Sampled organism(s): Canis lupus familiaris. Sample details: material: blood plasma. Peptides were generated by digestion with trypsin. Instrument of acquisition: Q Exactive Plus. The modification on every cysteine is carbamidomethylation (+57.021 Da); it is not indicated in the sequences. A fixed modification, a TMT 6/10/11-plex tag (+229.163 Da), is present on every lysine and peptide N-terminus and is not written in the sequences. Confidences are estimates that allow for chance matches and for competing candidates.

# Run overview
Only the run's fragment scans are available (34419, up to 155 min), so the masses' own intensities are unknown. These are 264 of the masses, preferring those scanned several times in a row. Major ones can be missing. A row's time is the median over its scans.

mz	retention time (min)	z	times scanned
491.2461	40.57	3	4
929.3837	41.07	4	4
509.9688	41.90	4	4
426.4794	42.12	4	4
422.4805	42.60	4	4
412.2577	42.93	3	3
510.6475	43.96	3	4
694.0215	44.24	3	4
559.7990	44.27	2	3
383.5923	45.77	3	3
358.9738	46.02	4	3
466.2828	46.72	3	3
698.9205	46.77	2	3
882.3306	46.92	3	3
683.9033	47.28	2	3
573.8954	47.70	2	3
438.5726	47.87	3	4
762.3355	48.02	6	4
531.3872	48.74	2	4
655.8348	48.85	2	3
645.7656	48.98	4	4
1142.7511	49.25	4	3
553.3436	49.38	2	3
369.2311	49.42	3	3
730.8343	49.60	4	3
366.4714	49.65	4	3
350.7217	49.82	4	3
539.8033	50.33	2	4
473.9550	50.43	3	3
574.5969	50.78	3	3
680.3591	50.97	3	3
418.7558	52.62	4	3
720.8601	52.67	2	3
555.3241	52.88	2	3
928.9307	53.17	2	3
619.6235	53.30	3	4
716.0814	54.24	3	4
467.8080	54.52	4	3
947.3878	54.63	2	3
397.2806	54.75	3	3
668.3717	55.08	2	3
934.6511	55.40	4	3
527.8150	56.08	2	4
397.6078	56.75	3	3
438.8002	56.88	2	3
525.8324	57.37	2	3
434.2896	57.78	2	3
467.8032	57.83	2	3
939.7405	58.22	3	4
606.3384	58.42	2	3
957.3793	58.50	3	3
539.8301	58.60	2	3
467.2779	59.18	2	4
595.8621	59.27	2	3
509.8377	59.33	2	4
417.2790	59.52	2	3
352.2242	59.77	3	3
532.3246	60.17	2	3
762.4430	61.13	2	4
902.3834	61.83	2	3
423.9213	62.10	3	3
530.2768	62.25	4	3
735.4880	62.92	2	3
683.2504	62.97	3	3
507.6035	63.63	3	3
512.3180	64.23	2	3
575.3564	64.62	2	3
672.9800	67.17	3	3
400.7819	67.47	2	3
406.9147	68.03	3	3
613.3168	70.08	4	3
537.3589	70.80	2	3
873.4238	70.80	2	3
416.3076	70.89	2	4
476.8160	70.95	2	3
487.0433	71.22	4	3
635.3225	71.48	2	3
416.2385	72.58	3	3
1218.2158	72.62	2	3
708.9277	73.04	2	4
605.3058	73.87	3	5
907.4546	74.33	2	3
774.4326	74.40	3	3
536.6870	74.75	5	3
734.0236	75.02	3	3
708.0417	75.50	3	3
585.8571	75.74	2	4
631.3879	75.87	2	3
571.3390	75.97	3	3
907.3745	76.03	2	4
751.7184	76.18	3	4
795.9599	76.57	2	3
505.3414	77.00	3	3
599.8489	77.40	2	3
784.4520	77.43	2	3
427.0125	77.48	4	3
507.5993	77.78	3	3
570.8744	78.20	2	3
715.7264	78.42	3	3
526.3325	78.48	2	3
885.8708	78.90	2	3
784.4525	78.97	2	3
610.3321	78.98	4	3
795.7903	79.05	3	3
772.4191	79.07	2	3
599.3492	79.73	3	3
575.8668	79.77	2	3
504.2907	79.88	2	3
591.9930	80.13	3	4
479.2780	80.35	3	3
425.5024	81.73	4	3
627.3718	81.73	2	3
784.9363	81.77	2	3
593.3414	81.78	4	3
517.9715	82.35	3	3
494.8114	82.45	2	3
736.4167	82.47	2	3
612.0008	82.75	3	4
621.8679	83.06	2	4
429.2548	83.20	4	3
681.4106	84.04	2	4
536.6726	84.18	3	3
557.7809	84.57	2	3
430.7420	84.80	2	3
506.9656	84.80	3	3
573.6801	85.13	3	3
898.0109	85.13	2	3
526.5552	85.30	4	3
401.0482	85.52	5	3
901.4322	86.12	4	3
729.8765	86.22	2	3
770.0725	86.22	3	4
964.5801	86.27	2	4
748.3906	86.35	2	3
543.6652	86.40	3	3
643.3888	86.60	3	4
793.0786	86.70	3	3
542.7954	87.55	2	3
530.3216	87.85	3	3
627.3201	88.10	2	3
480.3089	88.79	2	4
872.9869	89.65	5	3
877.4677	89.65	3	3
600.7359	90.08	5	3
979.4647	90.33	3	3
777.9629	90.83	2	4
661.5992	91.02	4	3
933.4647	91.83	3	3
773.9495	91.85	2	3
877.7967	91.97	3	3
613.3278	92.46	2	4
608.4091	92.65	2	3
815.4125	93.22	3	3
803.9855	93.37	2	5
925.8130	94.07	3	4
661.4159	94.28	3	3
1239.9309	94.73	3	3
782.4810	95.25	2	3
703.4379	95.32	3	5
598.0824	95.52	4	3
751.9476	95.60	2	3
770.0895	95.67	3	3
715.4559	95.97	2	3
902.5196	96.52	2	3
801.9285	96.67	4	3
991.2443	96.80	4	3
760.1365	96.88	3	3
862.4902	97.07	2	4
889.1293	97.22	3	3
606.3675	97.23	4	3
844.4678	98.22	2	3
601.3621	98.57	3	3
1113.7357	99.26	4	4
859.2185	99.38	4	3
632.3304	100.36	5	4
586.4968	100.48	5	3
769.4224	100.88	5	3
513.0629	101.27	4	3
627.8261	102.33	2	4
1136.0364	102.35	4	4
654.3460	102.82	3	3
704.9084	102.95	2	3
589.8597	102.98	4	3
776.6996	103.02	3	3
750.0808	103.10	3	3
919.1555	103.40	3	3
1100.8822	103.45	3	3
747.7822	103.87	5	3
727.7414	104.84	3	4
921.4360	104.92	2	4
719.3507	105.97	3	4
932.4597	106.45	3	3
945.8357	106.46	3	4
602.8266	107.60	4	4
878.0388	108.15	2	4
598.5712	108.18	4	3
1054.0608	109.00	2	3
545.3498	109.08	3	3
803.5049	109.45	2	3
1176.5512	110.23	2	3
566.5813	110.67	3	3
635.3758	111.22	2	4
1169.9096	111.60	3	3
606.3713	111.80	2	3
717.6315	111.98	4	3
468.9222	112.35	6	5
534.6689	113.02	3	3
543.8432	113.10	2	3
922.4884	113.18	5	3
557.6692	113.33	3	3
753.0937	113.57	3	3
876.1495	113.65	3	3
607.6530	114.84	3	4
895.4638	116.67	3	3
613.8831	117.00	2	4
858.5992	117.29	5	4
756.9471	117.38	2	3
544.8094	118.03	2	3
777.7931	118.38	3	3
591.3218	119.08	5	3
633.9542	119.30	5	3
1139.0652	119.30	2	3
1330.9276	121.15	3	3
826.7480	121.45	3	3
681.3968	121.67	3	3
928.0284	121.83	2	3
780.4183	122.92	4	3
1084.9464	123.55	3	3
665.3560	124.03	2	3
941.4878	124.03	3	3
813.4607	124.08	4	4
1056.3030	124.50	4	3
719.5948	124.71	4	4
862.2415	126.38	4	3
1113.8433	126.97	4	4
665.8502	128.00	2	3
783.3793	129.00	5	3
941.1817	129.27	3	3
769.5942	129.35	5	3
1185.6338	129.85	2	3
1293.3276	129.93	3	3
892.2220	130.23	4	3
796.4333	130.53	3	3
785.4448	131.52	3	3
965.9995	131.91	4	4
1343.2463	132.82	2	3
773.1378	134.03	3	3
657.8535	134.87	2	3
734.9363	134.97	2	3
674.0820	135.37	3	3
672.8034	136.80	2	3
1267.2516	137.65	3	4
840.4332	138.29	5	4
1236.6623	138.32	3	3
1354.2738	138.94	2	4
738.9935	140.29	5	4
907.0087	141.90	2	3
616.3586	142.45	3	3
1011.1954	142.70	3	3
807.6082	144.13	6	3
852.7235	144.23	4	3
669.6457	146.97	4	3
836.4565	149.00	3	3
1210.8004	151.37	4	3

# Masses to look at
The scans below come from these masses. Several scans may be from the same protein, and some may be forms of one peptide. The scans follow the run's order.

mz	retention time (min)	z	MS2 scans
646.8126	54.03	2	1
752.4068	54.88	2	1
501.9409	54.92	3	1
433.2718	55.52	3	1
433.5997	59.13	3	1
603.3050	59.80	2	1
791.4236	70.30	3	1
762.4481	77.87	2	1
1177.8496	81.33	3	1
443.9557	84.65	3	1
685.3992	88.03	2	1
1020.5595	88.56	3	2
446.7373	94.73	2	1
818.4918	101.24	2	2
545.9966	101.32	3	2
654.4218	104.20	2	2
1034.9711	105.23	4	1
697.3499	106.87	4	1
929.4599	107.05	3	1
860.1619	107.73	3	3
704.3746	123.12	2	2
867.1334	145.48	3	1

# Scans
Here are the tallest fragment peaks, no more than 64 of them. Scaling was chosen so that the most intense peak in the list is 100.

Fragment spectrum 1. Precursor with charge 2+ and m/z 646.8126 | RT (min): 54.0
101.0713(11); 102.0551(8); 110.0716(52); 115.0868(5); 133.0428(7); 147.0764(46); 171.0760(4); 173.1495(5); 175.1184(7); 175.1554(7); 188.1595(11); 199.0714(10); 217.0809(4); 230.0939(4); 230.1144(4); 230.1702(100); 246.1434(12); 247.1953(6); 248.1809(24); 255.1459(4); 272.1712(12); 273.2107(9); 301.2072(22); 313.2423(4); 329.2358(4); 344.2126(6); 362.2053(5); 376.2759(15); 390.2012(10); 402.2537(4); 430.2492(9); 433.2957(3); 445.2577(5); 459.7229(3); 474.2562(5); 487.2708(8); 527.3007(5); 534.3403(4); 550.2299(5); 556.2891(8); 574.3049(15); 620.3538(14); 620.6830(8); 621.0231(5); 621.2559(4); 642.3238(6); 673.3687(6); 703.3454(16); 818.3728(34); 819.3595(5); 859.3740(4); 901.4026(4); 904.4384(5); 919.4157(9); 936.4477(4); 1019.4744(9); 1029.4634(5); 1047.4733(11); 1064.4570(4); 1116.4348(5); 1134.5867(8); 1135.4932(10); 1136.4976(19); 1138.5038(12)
Rank 1: AEGSEDTQVQ - 0.99
From: Alpha-2-glycoprotein 1, zinc-binding (AZGP1, A0A8C0Z0R3)
Marked peaks: immonium Q 101.0713, immonium E 102.0551, y1+ 147.0764, cleaved tag 230.1702, y2+ 246.1434, a1+ 273.2107, b1+ 301.2072, a2+ 402.2537, b2+ 430.2492, b3+ 487.2708, b4-H2O+ 556.2891, b4+ 574.3049, b5+ 703.3454, b6+ 818.3728, b7-H2O+ 901.4026, b7+ 919.4157, b8-H2O+ 1029.4634, b8+ 1047.4733

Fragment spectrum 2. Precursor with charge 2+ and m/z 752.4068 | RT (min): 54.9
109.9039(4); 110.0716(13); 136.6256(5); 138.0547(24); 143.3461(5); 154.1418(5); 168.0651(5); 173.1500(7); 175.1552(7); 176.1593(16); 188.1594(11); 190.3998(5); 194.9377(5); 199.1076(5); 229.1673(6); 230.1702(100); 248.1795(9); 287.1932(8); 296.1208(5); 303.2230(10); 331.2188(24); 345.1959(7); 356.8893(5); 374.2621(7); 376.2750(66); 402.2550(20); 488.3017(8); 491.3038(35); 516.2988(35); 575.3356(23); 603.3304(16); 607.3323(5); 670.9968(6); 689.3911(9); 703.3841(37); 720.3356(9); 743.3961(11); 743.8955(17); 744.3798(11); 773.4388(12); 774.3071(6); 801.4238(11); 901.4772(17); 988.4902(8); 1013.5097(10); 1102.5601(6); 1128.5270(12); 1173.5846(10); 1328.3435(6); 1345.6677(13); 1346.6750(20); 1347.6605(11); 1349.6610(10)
Rank 1: TANSPTPDDK - 0.99
From: Carboxypeptidase N catalytic chain (A0A8C0T756)
Marked peaks: PT internal 199.1076, cleaved tag 230.1702, a1+ 303.2230, b1+ 331.2188, a2+ 374.2621, y1+ 376.2750, b2+ 402.2550, a3+ 488.3017, y2+ 491.3038, b3+ 516.2988, a4+ 575.3356, b4+ 603.3304, y4+ 703.3841, parent-H2O++ 743.3961, parent-NH3++ 743.8955, a6+ 773.4388, b6+ 801.4238, y6+ 901.4772, b8+ 1013.5097, y8+ 1102.5601, b9+ 1128.5270, y9+ 1173.5846

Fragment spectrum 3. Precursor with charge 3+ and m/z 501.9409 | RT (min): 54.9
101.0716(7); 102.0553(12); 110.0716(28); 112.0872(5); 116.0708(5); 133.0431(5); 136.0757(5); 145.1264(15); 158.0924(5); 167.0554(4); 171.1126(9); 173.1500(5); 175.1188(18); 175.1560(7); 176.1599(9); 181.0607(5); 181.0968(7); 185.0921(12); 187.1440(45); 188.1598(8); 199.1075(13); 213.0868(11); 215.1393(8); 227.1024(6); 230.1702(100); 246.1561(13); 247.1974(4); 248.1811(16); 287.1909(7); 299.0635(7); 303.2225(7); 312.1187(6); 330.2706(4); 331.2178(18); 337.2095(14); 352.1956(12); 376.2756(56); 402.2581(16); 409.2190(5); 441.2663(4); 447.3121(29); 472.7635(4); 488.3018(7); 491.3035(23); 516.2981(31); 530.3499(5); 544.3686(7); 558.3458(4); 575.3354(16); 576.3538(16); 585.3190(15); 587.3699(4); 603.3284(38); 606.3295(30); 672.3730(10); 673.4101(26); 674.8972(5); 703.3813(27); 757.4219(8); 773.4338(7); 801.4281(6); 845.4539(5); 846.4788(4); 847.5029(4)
The same neutral mass as scan 2, in a different charge state and at about the same time. Recurring here: that scan's b1+, b2+, b3+, b4+, b6+, y1+, y2+ and y4+.
Rank 1: TANSPTPDDK - 0.99
From: Carboxypeptidase N catalytic chain (A0A8C0T756)
Marked peaks: cleaved tag 230.1702, y2++ 246.1561, a1+ 303.2225, b1+ 331.2178, y4++ 352.1956, y1+ 376.2756, b2+ 402.2581, a3+ 488.3018, y2+ 491.3035, b3+ 516.2981, a4+ 575.3354, b4-H2O+ 585.3190, b4+ 603.3284, y3+ 606.3295, y4+ 703.3813, a6+ 773.4338, b6+ 801.4281

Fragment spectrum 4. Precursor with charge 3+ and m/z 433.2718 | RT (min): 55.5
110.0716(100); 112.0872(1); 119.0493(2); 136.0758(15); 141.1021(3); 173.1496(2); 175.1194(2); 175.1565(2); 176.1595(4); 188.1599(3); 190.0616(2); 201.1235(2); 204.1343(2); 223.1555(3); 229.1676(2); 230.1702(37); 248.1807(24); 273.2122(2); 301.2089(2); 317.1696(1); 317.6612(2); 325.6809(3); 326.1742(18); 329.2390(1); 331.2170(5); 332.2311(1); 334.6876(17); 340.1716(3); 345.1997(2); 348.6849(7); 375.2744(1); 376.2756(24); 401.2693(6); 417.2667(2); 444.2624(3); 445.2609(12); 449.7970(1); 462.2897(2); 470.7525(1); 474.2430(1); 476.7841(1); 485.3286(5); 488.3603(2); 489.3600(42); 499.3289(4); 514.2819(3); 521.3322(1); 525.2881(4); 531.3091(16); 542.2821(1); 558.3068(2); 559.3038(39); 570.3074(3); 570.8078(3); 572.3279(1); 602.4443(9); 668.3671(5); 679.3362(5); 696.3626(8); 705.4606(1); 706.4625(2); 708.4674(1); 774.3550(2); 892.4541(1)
Rank 1: TNNHILK - 0.99
From: Serpin family D member 1 (SERPIND1, A0A8I3PPY1)
Marked peaks: immonium H 110.0716, cleaved tag 230.1702, b1+ 331.2170, b4-NH3++ 340.1716, b4++ 348.6849, y1+ 376.2756, a2+ 417.2667, b2+ 445.2609, y2+ 489.3600, a3+ 531.3091, b3-NH3+ 542.2821, b3+ 559.3038, y3+ 602.4443, a4+ 668.3671, b4-NH3+ 679.3362, b4+ 696.3626

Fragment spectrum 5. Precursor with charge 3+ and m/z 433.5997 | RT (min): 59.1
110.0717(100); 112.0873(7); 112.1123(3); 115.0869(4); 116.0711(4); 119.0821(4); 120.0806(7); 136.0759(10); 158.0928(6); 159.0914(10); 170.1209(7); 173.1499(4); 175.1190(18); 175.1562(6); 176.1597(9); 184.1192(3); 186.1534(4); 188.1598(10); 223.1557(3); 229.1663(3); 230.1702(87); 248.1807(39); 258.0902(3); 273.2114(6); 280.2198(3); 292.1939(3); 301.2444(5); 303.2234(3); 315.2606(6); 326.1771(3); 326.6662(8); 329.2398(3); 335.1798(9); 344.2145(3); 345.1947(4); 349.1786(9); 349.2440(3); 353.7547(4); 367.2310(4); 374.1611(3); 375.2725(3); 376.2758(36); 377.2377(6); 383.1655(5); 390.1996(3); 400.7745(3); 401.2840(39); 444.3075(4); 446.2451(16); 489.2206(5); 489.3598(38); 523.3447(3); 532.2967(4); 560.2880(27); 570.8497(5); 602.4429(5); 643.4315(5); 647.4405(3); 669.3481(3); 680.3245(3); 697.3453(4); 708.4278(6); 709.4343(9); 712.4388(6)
Against scan 4, the neutral mass is about 0.98 Da heavier. Shared peaks include that scan's y1+, y2+ and y3+. Shifted by that mass, divided by the ion's charge: that scan's b2+ to 446.2451, b3+ to 560.2880, b4+ to 697.3453, b4++ to 349.1786.
Rank 1: TN(+0.98)NHILK - 0.95
From: Serpin family D member 1 (SERPIND1, A0A8I3PPY1)
Marked peaks: immonium H 110.0717, cleaved tag 230.1702, a1+ 303.2234, b4++ 349.1786, y1+ 376.2758, b2+ 446.2451, y2+ 489.3598, a3+ 532.2967, b3+ 560.2880, y3+ 602.4429, a4+ 669.3481, b4-NH3+ 680.3245, b4+ 697.3453

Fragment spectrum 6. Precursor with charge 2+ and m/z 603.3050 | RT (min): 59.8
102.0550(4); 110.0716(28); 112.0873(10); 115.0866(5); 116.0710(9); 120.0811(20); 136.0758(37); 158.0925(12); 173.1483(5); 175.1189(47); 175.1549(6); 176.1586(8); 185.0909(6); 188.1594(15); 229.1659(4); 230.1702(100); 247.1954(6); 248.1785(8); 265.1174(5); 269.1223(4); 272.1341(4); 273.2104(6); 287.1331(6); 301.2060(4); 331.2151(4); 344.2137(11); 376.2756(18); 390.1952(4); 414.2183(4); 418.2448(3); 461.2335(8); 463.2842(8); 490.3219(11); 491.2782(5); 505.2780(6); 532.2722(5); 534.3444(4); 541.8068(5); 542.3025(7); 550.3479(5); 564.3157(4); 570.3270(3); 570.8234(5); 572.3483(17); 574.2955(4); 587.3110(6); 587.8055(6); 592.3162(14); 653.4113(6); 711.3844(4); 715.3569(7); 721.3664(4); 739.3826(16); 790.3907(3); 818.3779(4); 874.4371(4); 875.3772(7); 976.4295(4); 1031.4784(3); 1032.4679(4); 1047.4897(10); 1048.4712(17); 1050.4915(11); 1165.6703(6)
Rank 1: TSSSFYER - 0.95
From: Carboxypeptidase B2 (CPB2, A0A8C0SRM1)
Marked peaks: immonium E 102.0550, immonium R-NH3 112.0873, immonium F 120.0811, immonium Y 136.0758, y1-NH3+ 158.0925, y1+ 175.1189, cleaved tag 230.1702, y2-NH3+ 287.1331, b1+ 331.2151, b2+ 418.2448, b3+ 505.2780, a4+ 564.3157, b4-H2O+ 574.2955, b4+ 592.3162, a5+ 711.3844, b5-H2O+ 721.3664, b5+ 739.3826, y7+ 875.3772, b7+ 1031.4784

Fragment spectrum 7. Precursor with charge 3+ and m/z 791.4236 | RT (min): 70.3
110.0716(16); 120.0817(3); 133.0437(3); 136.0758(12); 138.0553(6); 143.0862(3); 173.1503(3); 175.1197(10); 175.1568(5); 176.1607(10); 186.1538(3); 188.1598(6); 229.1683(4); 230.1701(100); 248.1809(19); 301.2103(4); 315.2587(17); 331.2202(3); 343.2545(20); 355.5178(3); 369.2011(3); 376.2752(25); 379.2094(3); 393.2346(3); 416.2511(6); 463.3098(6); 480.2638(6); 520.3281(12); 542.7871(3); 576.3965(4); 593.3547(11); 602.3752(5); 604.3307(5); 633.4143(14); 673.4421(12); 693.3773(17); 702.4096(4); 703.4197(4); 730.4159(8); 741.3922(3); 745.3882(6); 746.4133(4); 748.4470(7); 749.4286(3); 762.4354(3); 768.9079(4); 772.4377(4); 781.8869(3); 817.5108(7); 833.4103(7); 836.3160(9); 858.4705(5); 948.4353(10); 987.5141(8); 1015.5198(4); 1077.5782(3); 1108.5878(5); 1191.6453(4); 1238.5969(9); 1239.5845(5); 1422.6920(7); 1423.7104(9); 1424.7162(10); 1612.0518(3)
Rank 1: YSLHQEPPSTGEGSPSLK - 0.98
From: Serpin family A member 4 (SERPINA4, A0A8C0QCK2)
Marked peaks: immonium H 110.0716, immonium Y 136.0758, cleaved tag 230.1701, y1+ 376.2752, LHQ internal 379.2094, b1+ 393.2346, b2+ 480.2638, b7++ 542.7871, y3+ 576.3965, b3+ 593.3547, y4+ 673.4421, y12++ 693.3773, b4+ 730.4159, y6+ 817.5108, b5+ 858.4705, b6+ 987.5141, y10+ 1191.6453

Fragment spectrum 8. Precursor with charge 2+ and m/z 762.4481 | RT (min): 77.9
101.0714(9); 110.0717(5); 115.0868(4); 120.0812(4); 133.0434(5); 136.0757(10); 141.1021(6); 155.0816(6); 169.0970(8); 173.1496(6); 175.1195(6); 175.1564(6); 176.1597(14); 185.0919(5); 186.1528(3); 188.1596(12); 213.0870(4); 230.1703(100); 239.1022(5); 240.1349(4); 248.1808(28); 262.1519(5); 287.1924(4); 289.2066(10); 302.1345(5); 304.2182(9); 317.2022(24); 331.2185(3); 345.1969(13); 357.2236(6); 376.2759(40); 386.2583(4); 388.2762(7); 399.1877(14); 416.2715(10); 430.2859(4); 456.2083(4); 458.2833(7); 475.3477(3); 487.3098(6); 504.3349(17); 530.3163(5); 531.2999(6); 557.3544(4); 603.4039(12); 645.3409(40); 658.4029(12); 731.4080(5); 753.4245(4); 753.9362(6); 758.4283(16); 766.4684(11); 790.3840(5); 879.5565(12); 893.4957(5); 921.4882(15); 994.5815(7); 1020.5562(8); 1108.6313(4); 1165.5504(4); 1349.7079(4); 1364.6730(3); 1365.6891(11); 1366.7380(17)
Rank 1: SVNDLYVQK - 0.99
From: Serpin family D member 1 (SERPIND1, A0A8I3PPY1)
Marked peaks: immonium Q 101.0714, immonium Y 136.0757, cleaved tag 230.1703, a1+ 289.2066, b1+ 317.2022, y1+ 376.2759, a2+ 388.2762, b2+ 416.2715, y2-NH3+ 487.3098, y2+ 504.3349, b3+ 530.3163, y3+ 603.4039, b4+ 645.3409, parent-NH3++ 753.9362, b5+ 758.4283, y4+ 766.4684, y5+ 879.5565, a6+ 893.4957, b6+ 921.4882, y6+ 994.5815, b7+ 1020.5562, y7+ 1108.6313

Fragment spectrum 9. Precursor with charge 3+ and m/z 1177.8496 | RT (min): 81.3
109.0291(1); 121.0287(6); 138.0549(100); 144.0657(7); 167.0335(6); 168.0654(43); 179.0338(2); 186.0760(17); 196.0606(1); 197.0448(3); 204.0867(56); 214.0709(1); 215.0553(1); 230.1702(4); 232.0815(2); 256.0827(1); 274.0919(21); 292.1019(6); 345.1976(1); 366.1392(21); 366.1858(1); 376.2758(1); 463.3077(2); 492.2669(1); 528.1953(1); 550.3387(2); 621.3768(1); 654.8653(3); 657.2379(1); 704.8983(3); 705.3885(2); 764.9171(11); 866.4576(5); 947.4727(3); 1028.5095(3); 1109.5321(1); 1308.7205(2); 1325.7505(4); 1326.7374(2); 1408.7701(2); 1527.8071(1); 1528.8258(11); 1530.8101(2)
Rank 1: DFVN(+2204.77)ASSK selected as M+1 - 0.90
From: Serpin family D member 1 (SERPIND1, A0A8I3PPY1)
Marked peaks: ox HexNAc fragment 138.0549, ox HexNAc fragment 144.0657, ox HexNAc-2H2O 168.0654, ox HexNAc-H2O 186.0760, ox HexNAc 204.0867, cleaved tag 230.1702, ox NeuAc-H2O 274.0919, ox NeuAc 292.1019, b1+ 345.1976, ox HexHexNAc 366.1392, y1+ 376.2758, y2+ 463.3077, b2+ 492.2669, ox Hex2HexNAc 528.1953, y3+ 550.3387, y4+ 621.3768, ox HexHexNAcNeuAc 657.2379, Y1++ 764.9171, Y2++ 866.4576, Y4++ 1028.5095, Y5++ 1109.5321, Y0+ 1325.7505, Y1+ 1528.8258

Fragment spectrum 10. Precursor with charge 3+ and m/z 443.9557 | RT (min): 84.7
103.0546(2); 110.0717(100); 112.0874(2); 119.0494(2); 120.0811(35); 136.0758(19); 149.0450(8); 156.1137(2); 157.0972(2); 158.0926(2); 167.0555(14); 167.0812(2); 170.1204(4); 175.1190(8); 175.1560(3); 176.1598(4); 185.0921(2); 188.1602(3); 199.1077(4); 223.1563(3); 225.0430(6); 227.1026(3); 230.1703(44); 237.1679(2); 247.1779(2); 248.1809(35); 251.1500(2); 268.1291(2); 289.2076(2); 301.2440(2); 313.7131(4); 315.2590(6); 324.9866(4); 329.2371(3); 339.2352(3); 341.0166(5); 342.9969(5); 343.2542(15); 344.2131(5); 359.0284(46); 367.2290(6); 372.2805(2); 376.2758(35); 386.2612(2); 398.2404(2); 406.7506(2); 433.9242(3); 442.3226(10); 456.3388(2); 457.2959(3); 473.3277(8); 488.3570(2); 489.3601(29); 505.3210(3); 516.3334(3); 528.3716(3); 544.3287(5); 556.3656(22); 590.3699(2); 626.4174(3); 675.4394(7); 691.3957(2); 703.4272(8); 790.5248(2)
Rank 1: LVNFHLK selected as M+1 - 0.98
From: Carboxypeptidase N catalytic chain (A0A8C0T756)
Marked peaks: immonium H 110.0717, immonium F 120.0811, HL-CO internal 223.1563, cleaved tag 230.1703, HL internal 251.1500, y3++ 313.7131, a1+ 315.2590, b1+ 343.2542, y1+ 376.2758, b2+ 442.3226, y2+ 489.3601, a3+ 528.3716, b3+ 556.3656, y3+ 626.4174, a4+ 675.4394, b4+ 703.4272

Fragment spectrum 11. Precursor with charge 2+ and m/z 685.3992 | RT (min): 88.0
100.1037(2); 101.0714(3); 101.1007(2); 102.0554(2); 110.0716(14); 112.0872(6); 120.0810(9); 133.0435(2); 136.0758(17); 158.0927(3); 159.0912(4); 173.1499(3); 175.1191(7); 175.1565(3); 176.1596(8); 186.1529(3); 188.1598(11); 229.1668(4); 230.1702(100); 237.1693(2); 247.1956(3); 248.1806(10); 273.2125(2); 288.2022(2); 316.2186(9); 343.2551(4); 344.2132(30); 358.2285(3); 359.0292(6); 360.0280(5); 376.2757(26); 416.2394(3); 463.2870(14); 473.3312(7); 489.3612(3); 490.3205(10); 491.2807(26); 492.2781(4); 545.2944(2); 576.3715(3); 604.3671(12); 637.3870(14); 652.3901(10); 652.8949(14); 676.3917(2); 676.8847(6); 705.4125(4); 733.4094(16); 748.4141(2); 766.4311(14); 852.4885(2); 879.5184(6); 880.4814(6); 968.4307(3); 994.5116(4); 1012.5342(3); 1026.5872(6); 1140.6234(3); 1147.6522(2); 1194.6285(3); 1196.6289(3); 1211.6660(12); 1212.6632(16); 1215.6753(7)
Rank 1: NFIEFNK - 0.99
From: Alpha-2-glycoprotein 1, zinc-binding (AZGP1, A0A8C0Z0R3)
Marked peaks: immonium E 102.0554, immonium F 120.0810, cleaved tag 230.1702, a1+ 316.2186, b1+ 344.2132, y1+ 376.2757, a2+ 463.2870, y2+ 490.3205, b2+ 491.2807, a3+ 576.3715, b3+ 604.3671, y3+ 637.3870, parent-H2O++ 676.3917, parent-NH3++ 676.8847, a4+ 705.4125, b4+ 733.4094, y4-H2O+ 748.4141, y4+ 766.4311, a5+ 852.4885, y5+ 879.5184, b5+ 880.4814, b6+ 994.5116, y6+ 1026.5872

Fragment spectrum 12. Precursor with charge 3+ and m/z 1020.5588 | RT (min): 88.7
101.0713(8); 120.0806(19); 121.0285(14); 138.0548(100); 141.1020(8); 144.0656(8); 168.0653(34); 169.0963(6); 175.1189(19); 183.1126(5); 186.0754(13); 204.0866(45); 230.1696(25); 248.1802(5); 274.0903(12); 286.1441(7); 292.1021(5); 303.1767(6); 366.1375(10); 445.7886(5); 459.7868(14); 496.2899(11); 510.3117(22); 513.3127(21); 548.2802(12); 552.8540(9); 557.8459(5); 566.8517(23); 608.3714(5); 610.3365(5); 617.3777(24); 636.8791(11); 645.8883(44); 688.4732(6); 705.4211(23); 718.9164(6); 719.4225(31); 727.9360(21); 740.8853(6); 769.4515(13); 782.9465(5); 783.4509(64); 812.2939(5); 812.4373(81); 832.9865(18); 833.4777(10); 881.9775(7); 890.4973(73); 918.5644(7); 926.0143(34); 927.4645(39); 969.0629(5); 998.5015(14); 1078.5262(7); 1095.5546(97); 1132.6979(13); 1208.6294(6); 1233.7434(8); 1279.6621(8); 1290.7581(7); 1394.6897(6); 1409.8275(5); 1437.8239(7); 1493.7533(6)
Rank 1: unidentified

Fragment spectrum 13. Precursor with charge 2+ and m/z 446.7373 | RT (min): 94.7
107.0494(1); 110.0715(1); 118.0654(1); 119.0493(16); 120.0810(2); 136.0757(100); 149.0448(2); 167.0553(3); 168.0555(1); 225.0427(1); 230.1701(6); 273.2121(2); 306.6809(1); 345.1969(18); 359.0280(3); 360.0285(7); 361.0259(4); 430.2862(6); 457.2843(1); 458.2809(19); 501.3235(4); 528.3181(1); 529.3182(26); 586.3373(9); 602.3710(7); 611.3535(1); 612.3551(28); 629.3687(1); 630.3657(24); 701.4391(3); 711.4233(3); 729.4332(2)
Rank 1: unknown

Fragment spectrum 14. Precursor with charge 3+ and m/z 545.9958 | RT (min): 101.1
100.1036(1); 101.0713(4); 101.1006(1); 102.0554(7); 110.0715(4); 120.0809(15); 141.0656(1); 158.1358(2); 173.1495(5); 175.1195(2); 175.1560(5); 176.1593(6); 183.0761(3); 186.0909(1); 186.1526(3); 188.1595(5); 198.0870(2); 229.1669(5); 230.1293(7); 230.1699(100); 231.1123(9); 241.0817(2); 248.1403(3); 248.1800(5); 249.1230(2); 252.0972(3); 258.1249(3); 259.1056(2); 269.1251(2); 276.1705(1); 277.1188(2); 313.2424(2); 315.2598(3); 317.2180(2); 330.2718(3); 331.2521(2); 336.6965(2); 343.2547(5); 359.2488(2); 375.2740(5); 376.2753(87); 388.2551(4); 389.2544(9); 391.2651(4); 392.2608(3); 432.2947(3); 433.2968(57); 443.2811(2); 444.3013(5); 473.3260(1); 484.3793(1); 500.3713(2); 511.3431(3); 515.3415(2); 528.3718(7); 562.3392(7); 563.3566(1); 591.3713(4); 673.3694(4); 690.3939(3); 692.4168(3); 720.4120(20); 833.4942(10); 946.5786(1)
Rank 1: ITFELLQEGK - 0.99
From: Alpha-1-B glycoprotein (A1BG, A0A8I3MIF9)
Marked peaks: immonium Q 101.0713, immonium E 102.0554, immonium F 120.0809, cleaved tag 230.1699, TF-H2O internal 231.1123, TF internal 249.1230, FE-H2O internal 259.1056, FE internal 277.1188, a1+ 315.2598, y4-H2O++ 336.6965, b1+ 343.2547, y1-NH3+ 359.2488, y1+ 376.2753, y2+ 433.2968, b2+ 444.3013, y3+ 562.3392, b3+ 591.3713, y4-NH3+ 673.3694, y4+ 690.3939, a4+ 692.4168, b4+ 720.4120, b5+ 833.4942, b6+ 946.5786

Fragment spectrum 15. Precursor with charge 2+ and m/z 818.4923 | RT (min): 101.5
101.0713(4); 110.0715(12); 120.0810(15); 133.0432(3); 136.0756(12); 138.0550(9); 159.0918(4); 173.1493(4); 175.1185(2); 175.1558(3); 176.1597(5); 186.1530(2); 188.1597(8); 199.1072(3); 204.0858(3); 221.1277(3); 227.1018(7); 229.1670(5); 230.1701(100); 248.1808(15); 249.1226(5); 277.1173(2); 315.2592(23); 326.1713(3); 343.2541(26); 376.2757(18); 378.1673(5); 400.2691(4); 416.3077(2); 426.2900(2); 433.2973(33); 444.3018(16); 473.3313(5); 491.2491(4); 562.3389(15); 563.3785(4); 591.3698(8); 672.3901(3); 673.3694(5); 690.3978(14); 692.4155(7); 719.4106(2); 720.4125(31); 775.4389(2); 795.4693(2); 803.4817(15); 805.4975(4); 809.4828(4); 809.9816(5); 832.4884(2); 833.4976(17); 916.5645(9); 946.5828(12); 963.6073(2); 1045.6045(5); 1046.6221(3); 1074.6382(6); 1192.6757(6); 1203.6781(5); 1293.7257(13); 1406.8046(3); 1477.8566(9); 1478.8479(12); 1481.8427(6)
The same neutral mass as scan 14, in a different charge state and at about the same time. Recurring here: scan 14's b3+, b4+, b5+, b6+, y1+, y2+, y3+ and y4+.
Rank 1: ITFELLQEGK - 0.99
From: Alpha-1-B glycoprotein (A1BG, A0A8I3MIF9)
Marked peaks: immonium Q 101.0713, immonium F 120.0810, TF-CO internal 221.1277, cleaved tag 230.1701, TF internal 249.1226, FE internal 277.1173, a1+ 315.2592, b1+ 343.2541, y1+ 376.2757, TFE internal 378.1673, a2+ 416.3077, b2-H2O+ 426.2900, y2+ 433.2973, b2+ 444.3018, TFEL internal 491.2491, y3+ 562.3389, a3+ 563.3785, b3+ 591.3698, y4-H2O+ 672.3901, y4-NH3+ 673.3694, y4+ 690.3978, a4+ 692.4155, b4+ 720.4125, y5+ 803.4817, a5+ 805.4975, parent-H2O++ 809.4828, parent-NH3++ 809.9816, b5+ 833.4976, y6+ 916.5645, b6+ 946.5828, y7+ 1045.6045, b7+ 1074.6382, y8+ 1192.6757, b8+ 1203.6781, y9+ 1293.7257

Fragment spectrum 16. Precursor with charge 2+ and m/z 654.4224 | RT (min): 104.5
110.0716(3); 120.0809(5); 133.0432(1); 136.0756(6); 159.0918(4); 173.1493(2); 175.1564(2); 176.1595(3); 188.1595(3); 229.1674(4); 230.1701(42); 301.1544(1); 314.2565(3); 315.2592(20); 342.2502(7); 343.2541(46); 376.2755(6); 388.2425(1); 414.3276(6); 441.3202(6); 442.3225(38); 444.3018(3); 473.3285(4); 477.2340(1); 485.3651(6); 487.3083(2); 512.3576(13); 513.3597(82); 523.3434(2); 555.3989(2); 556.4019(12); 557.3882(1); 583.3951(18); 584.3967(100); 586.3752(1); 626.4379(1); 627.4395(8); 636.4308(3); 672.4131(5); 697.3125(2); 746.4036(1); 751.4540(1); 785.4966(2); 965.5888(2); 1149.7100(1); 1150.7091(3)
Rank 1: ITIDLFK - 0.99
From: Serpin family D member 1 (SERPIND1, A0A8I3PPY1)
Marked peaks: immonium F 120.0809, cleaved tag 230.1701, a1+ 315.2592, b1+ 343.2541, y1+ 376.2755, b2+ 444.3018, y2+ 523.3434, b3+ 557.3882, y3+ 636.4308, b4+ 672.4131, y4+ 751.4540, b5+ 785.4966, y6+ 965.5888

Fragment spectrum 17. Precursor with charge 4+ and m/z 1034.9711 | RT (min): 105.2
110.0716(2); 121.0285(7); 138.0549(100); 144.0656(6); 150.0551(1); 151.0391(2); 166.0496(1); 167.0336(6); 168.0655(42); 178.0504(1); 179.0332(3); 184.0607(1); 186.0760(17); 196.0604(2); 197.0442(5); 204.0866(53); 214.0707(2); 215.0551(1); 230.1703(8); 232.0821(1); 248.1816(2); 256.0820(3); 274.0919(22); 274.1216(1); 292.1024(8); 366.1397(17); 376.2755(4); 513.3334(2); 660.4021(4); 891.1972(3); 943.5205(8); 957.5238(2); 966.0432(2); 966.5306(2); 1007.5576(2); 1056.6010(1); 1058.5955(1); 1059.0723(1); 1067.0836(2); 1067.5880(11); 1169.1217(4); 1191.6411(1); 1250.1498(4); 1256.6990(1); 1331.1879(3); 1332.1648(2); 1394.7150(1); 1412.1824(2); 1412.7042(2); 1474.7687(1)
Rank 1: N(+2204.77)LSMSLLPADFHK selected as M+1 - 0.90
From: Serpin family D member 1 (SERPIND1, A0A8I3PPY1)
Marked peaks: immonium H 110.0716, ox HexNAc fragment 138.0549, ox HexNAc fragment 144.0656, ox HexNAc-2H2O 168.0655, ox HexNAc-H2O 186.0760, ox HexNAc 204.0866, cleaved tag 230.1703, ox NeuAc-H2O 274.0919, ox NeuAc 292.1024, ox HexHexNAc 366.1397, y1+ 376.2755, y2+ 513.3334, y3+ 660.4021, y6+ 943.5205, Y0++ 966.0432, y7+ 1056.6010, Y1++ 1067.5880, Y2++ 1169.1217, Y3++ 1250.1498, Y4++ 1331.1879

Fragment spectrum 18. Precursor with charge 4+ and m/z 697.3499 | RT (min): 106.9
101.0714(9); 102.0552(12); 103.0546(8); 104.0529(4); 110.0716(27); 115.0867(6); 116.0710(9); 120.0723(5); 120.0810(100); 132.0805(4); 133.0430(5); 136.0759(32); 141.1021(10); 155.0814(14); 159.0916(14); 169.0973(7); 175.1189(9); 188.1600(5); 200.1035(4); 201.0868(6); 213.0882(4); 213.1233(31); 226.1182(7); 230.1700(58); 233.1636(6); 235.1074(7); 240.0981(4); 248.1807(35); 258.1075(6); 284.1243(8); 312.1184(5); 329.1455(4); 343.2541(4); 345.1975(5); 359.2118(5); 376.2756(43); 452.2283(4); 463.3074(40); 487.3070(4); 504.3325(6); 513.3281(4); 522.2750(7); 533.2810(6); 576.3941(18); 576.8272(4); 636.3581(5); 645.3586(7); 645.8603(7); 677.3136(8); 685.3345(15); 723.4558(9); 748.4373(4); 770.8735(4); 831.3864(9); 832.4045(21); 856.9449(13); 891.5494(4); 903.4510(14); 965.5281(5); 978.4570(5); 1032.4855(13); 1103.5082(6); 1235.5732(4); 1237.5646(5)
Rank 1: EYYFAEAQEADFSDPAFISK - 0.99
From: Serpin family D member 1 (SERPIND1, A0A8I3PPY1)
Marked peaks: immonium Q 101.0714, immonium E 102.0552, immonium F 120.0810, immonium Y 136.0759, PA-CO internal 141.1021, PA internal 169.0973, AQ internal 200.1035, AE internal 201.0868, DP internal 213.0882, cleaved tag 230.1700, FS internal 235.1074, QE-H2O internal 240.0981, QE internal 258.1075, DPA internal 284.1243, EAQ internal 329.1455, b1+ 359.2118, y1+ 376.2756, y2+ 463.3074, b2+ 522.2750, y3+ 576.3941, b3+ 685.3345, y4+ 723.4558, b4+ 832.4045, y6+ 891.5494, b5+ 903.4510, b6+ 1032.4855

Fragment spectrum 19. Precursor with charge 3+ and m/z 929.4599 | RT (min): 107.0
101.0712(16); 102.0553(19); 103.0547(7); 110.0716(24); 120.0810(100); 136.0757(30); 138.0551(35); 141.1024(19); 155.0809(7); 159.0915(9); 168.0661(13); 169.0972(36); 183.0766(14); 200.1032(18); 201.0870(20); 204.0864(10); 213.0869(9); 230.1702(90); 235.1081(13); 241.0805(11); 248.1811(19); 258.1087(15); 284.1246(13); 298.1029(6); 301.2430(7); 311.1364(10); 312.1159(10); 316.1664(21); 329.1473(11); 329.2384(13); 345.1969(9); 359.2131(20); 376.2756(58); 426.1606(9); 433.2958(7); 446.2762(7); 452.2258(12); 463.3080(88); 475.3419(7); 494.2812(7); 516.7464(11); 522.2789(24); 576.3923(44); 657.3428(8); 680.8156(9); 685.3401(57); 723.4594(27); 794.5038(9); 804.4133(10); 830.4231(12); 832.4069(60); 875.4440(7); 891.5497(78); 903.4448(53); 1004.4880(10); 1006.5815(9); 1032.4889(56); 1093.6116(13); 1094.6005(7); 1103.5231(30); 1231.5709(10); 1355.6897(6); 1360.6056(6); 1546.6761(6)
Same neutral mass as scan 18, in a different charge state and at about the same time. Recurring here: scan 18's b4+, b5+, b6+, y1+, y2+, y3+, y4+ and y6+.
Rank 1: EYYFAEAQEADFSDPAFISK - 0.99
From: Serpin family D member 1 (SERPIND1, A0A8I3PPY1)
Marked peaks: immonium Q 101.0712, immonium E 102.0553, immonium F 120.0810, immonium Y 136.0757, PA-CO internal 141.1024, PA internal 169.0972, AE-H2O internal 183.0766, AQ internal 200.1032, AE internal 201.0870, DP internal 213.0869, cleaved tag 230.1702, FS internal 235.1081, QE internal 258.1087, DPA internal 284.1246, YF internal 311.1364, PAF internal 316.1664, EAQ internal 329.1473, b1+ 359.2131, y1+ 376.2756, y6++ 446.2762, y2+ 463.3080, a2+ 494.2812, b2+ 522.2789, y3+ 576.3923, a3+ 657.3428, b3+ 685.3401, y4+ 723.4594, y5+ 794.5038, a4+ 804.4133, b4+ 832.4069, a5+ 875.4440, y6+ 891.5497, b5+ 903.4448, a6+ 1004.4880, y7+ 1006.5815, b6+ 1032.4889, y8+ 1093.6116, b7+ 1103.5231, b11+ 1546.6761

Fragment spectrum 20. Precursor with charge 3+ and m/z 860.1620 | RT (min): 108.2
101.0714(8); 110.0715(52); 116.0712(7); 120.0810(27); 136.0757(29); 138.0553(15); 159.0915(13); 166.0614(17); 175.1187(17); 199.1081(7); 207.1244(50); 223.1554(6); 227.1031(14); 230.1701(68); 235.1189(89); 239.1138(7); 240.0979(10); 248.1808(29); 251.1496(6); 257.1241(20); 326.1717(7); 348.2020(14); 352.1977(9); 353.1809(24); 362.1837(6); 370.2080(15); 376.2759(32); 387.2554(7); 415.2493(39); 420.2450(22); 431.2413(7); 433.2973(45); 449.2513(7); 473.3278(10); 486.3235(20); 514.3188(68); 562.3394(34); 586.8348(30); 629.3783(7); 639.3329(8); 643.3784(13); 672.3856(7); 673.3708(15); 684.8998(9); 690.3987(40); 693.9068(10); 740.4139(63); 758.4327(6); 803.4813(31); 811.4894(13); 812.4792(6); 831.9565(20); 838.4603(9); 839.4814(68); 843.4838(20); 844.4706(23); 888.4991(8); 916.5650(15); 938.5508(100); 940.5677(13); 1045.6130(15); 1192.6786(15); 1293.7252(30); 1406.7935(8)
Relative to scan 15, this peptide measures about 942.49 Da heavier. Recurring here: scan 15's y2+, y3+, y4+, y5+, y6+, y7+, y8+ and y9+.
Rank 1: GQVPEVVPHITFELLQEGK - 0.99
From: Alpha-1-B glycoprotein (A1BG, A0A8I3MIF9)
Marked peaks: immonium Q 101.0714, immonium H 110.0715, immonium F 120.0810, PE-CO internal 199.1081, PH-CO internal 207.1244, HI-CO internal 223.1554, PE internal 227.1031, cleaved tag 230.1701, PH internal 235.1189, HI internal 251.1496, VPE internal 326.1717, PHI internal 348.2020, HIT internal 352.1977, y1+ 376.2759, a2+ 387.2554, b2+ 415.2493, y2+ 433.2973, PHIT internal 449.2513, a3+ 486.3235, b3+ 514.3188, y3+ 562.3394, b9++ 586.8348, b10++ 643.3784, y4-H2O+ 672.3856, y4-NH3+ 673.3708, b11-H2O++ 684.8998, y4+ 690.3987, b11++ 693.9068, b5+ 740.4139, b12-H2O++ 758.4327, y5+ 803.4813, a6+ 811.4894, b13++ 831.9565, b6+ 839.4814, b14++ 888.4991, y6+ 916.5650, b7+ 938.5508, y7+ 1045.6130, y8+ 1192.6786, y9+ 1293.7252

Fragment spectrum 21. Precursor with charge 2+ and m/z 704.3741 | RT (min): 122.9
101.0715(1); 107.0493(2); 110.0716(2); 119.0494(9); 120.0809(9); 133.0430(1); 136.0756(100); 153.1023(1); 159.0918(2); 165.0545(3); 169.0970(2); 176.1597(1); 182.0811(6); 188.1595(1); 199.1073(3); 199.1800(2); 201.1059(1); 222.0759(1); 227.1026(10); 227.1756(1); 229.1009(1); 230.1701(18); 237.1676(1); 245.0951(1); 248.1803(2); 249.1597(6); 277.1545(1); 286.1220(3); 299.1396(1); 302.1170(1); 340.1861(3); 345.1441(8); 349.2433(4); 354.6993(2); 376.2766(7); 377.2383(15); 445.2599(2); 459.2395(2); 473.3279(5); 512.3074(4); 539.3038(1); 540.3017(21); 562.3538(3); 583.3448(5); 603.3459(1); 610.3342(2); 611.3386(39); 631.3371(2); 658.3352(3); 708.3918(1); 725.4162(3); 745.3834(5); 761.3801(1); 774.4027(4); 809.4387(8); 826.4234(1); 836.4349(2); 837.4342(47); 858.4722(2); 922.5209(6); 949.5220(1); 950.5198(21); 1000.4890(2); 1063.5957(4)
Rank 1: none found

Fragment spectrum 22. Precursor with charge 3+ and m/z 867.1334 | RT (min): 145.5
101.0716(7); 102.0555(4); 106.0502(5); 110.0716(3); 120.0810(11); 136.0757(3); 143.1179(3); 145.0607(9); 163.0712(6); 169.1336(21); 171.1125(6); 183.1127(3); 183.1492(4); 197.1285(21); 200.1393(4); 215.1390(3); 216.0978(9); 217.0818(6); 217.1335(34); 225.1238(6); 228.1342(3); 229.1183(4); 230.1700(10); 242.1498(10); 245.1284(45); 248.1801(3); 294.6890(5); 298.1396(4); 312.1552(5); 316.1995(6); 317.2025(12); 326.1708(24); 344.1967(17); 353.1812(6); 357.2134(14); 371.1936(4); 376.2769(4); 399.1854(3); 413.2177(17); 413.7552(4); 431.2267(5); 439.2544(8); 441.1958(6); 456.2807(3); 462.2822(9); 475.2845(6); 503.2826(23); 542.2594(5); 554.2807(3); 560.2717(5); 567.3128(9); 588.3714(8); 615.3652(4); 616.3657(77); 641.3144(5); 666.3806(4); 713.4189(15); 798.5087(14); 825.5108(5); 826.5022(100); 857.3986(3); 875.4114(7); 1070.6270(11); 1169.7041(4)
Rank 1: SWLPIPFVSELSDPVELQVAGS - 0.90
From: Alpha-1-B glycoprotein (A1BG, A0A8I3MIF9)
Marked peaks: immonium Q 101.0716, immonium E 102.0555, y1+ 106.0502, immonium F 120.0810, VA-CO internal 143.1179, y2-H2O+ 145.0607, y2+ 163.0712, PV-CO internal 169.1336, VA internal 171.1125, PV internal 197.1285, QV-CO internal 200.1393, y3-H2O+ 216.0978, SE internal 217.0818, PF-CO internal 217.1335, QV internal 228.1342, VE internal 229.1183, cleaved tag 230.1700, LQ internal 242.1498, PF internal 245.1284, DPV internal 312.1552, b1+ 317.2025, PVE internal 326.1708, PFV internal 344.1967, ELQ-H2O internal 353.1812, ELQ internal 371.1936, SDPV internal 399.1854, PFVS internal 431.2267, PVEL internal 439.2544, DPVE internal 441.1958, a2+ 475.2845, b2+ 503.2826, PFVSE internal 560.2717, PVELQ internal 567.3128, a3+ 588.3714, b3+ 616.3657, PVELQV internal 666.3806, b4+ 713.4189, a5+ 798.5087, b5+ 826.5022, b7+ 1070.6270

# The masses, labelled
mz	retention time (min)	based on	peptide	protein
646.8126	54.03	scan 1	AEGSEDTQVQ	AZGP1
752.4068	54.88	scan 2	TANSPTPDDK	Carboxypeptidase N catalytic chain (A0A8C0T756)
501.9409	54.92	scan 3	TANSPTPDDK	Carboxypeptidase N catalytic chain (A0A8C0T756)
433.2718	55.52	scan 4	TNNHILK	SERPIND1
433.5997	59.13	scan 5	TN(+0.98)NHILK	SERPIND1
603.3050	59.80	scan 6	TSSSFYER	CPB2
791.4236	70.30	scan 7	YSLHQEPPSTGEGSPSLK	SERPINA4
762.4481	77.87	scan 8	SVNDLYVQK	SERPIND1
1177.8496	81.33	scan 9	DFVN(+2204.77)ASSK selected as M+1	SERPIND1
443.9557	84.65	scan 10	LVNFHLK selected as M+1	Carboxypeptidase N catalytic chain (A0A8C0T756)
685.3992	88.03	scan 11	NFIEFNK	AZGP1
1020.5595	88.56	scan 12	unknown	-
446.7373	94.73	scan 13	unknown	-
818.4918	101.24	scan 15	ITFELLQEGK	A1BG
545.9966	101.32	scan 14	ITFELLQEGK	A1BG
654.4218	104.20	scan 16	ITIDLFK	SERPIND1
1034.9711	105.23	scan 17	N(+2204.77)LSMSLLPADFHK selected as M+1	SERPIND1
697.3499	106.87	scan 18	EYYFAEAQEADFSDPAFISK	SERPIND1
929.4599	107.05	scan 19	EYYFAEAQEADFSDPAFISK	SERPIND1
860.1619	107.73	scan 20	GQVPEVVPHITFELLQEGK	A1BG
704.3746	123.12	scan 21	unknown	-
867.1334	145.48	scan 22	SWLPIPFVSELSDPVELQVAGS	A1BG

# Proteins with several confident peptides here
- Scans 1 and 11: 2 peptides of Alpha-2-glycoprotein 1, zinc-binding (AZGP1, A0A8C0Z0R3). These scans cover residues 143-149 and 306-315 of its 315 residues.
- Scans 2, 3 and 10: 2 peptides of Carboxypeptidase N catalytic chain (A0A8C0T756). These scans cover residues 240-249 and 410-416 of its 461 residues.
- Scans 4, 5, 8, 9, 16, 17, 18 and 19: 6 peptides of Serpin family D member 1 (SERPIND1, A0A8I3PPY1). These scans cover residues 98-110, 232-239, 267-275, 289-315 and 479-485 of its 546 residues.
- Scans 14, 15, 20 and 22: 3 peptides of Alpha-1-B glycoprotein (A1BG, A0A8I3MIF9). These scans cover residues 523-541 and 576-597 of its 597 residues.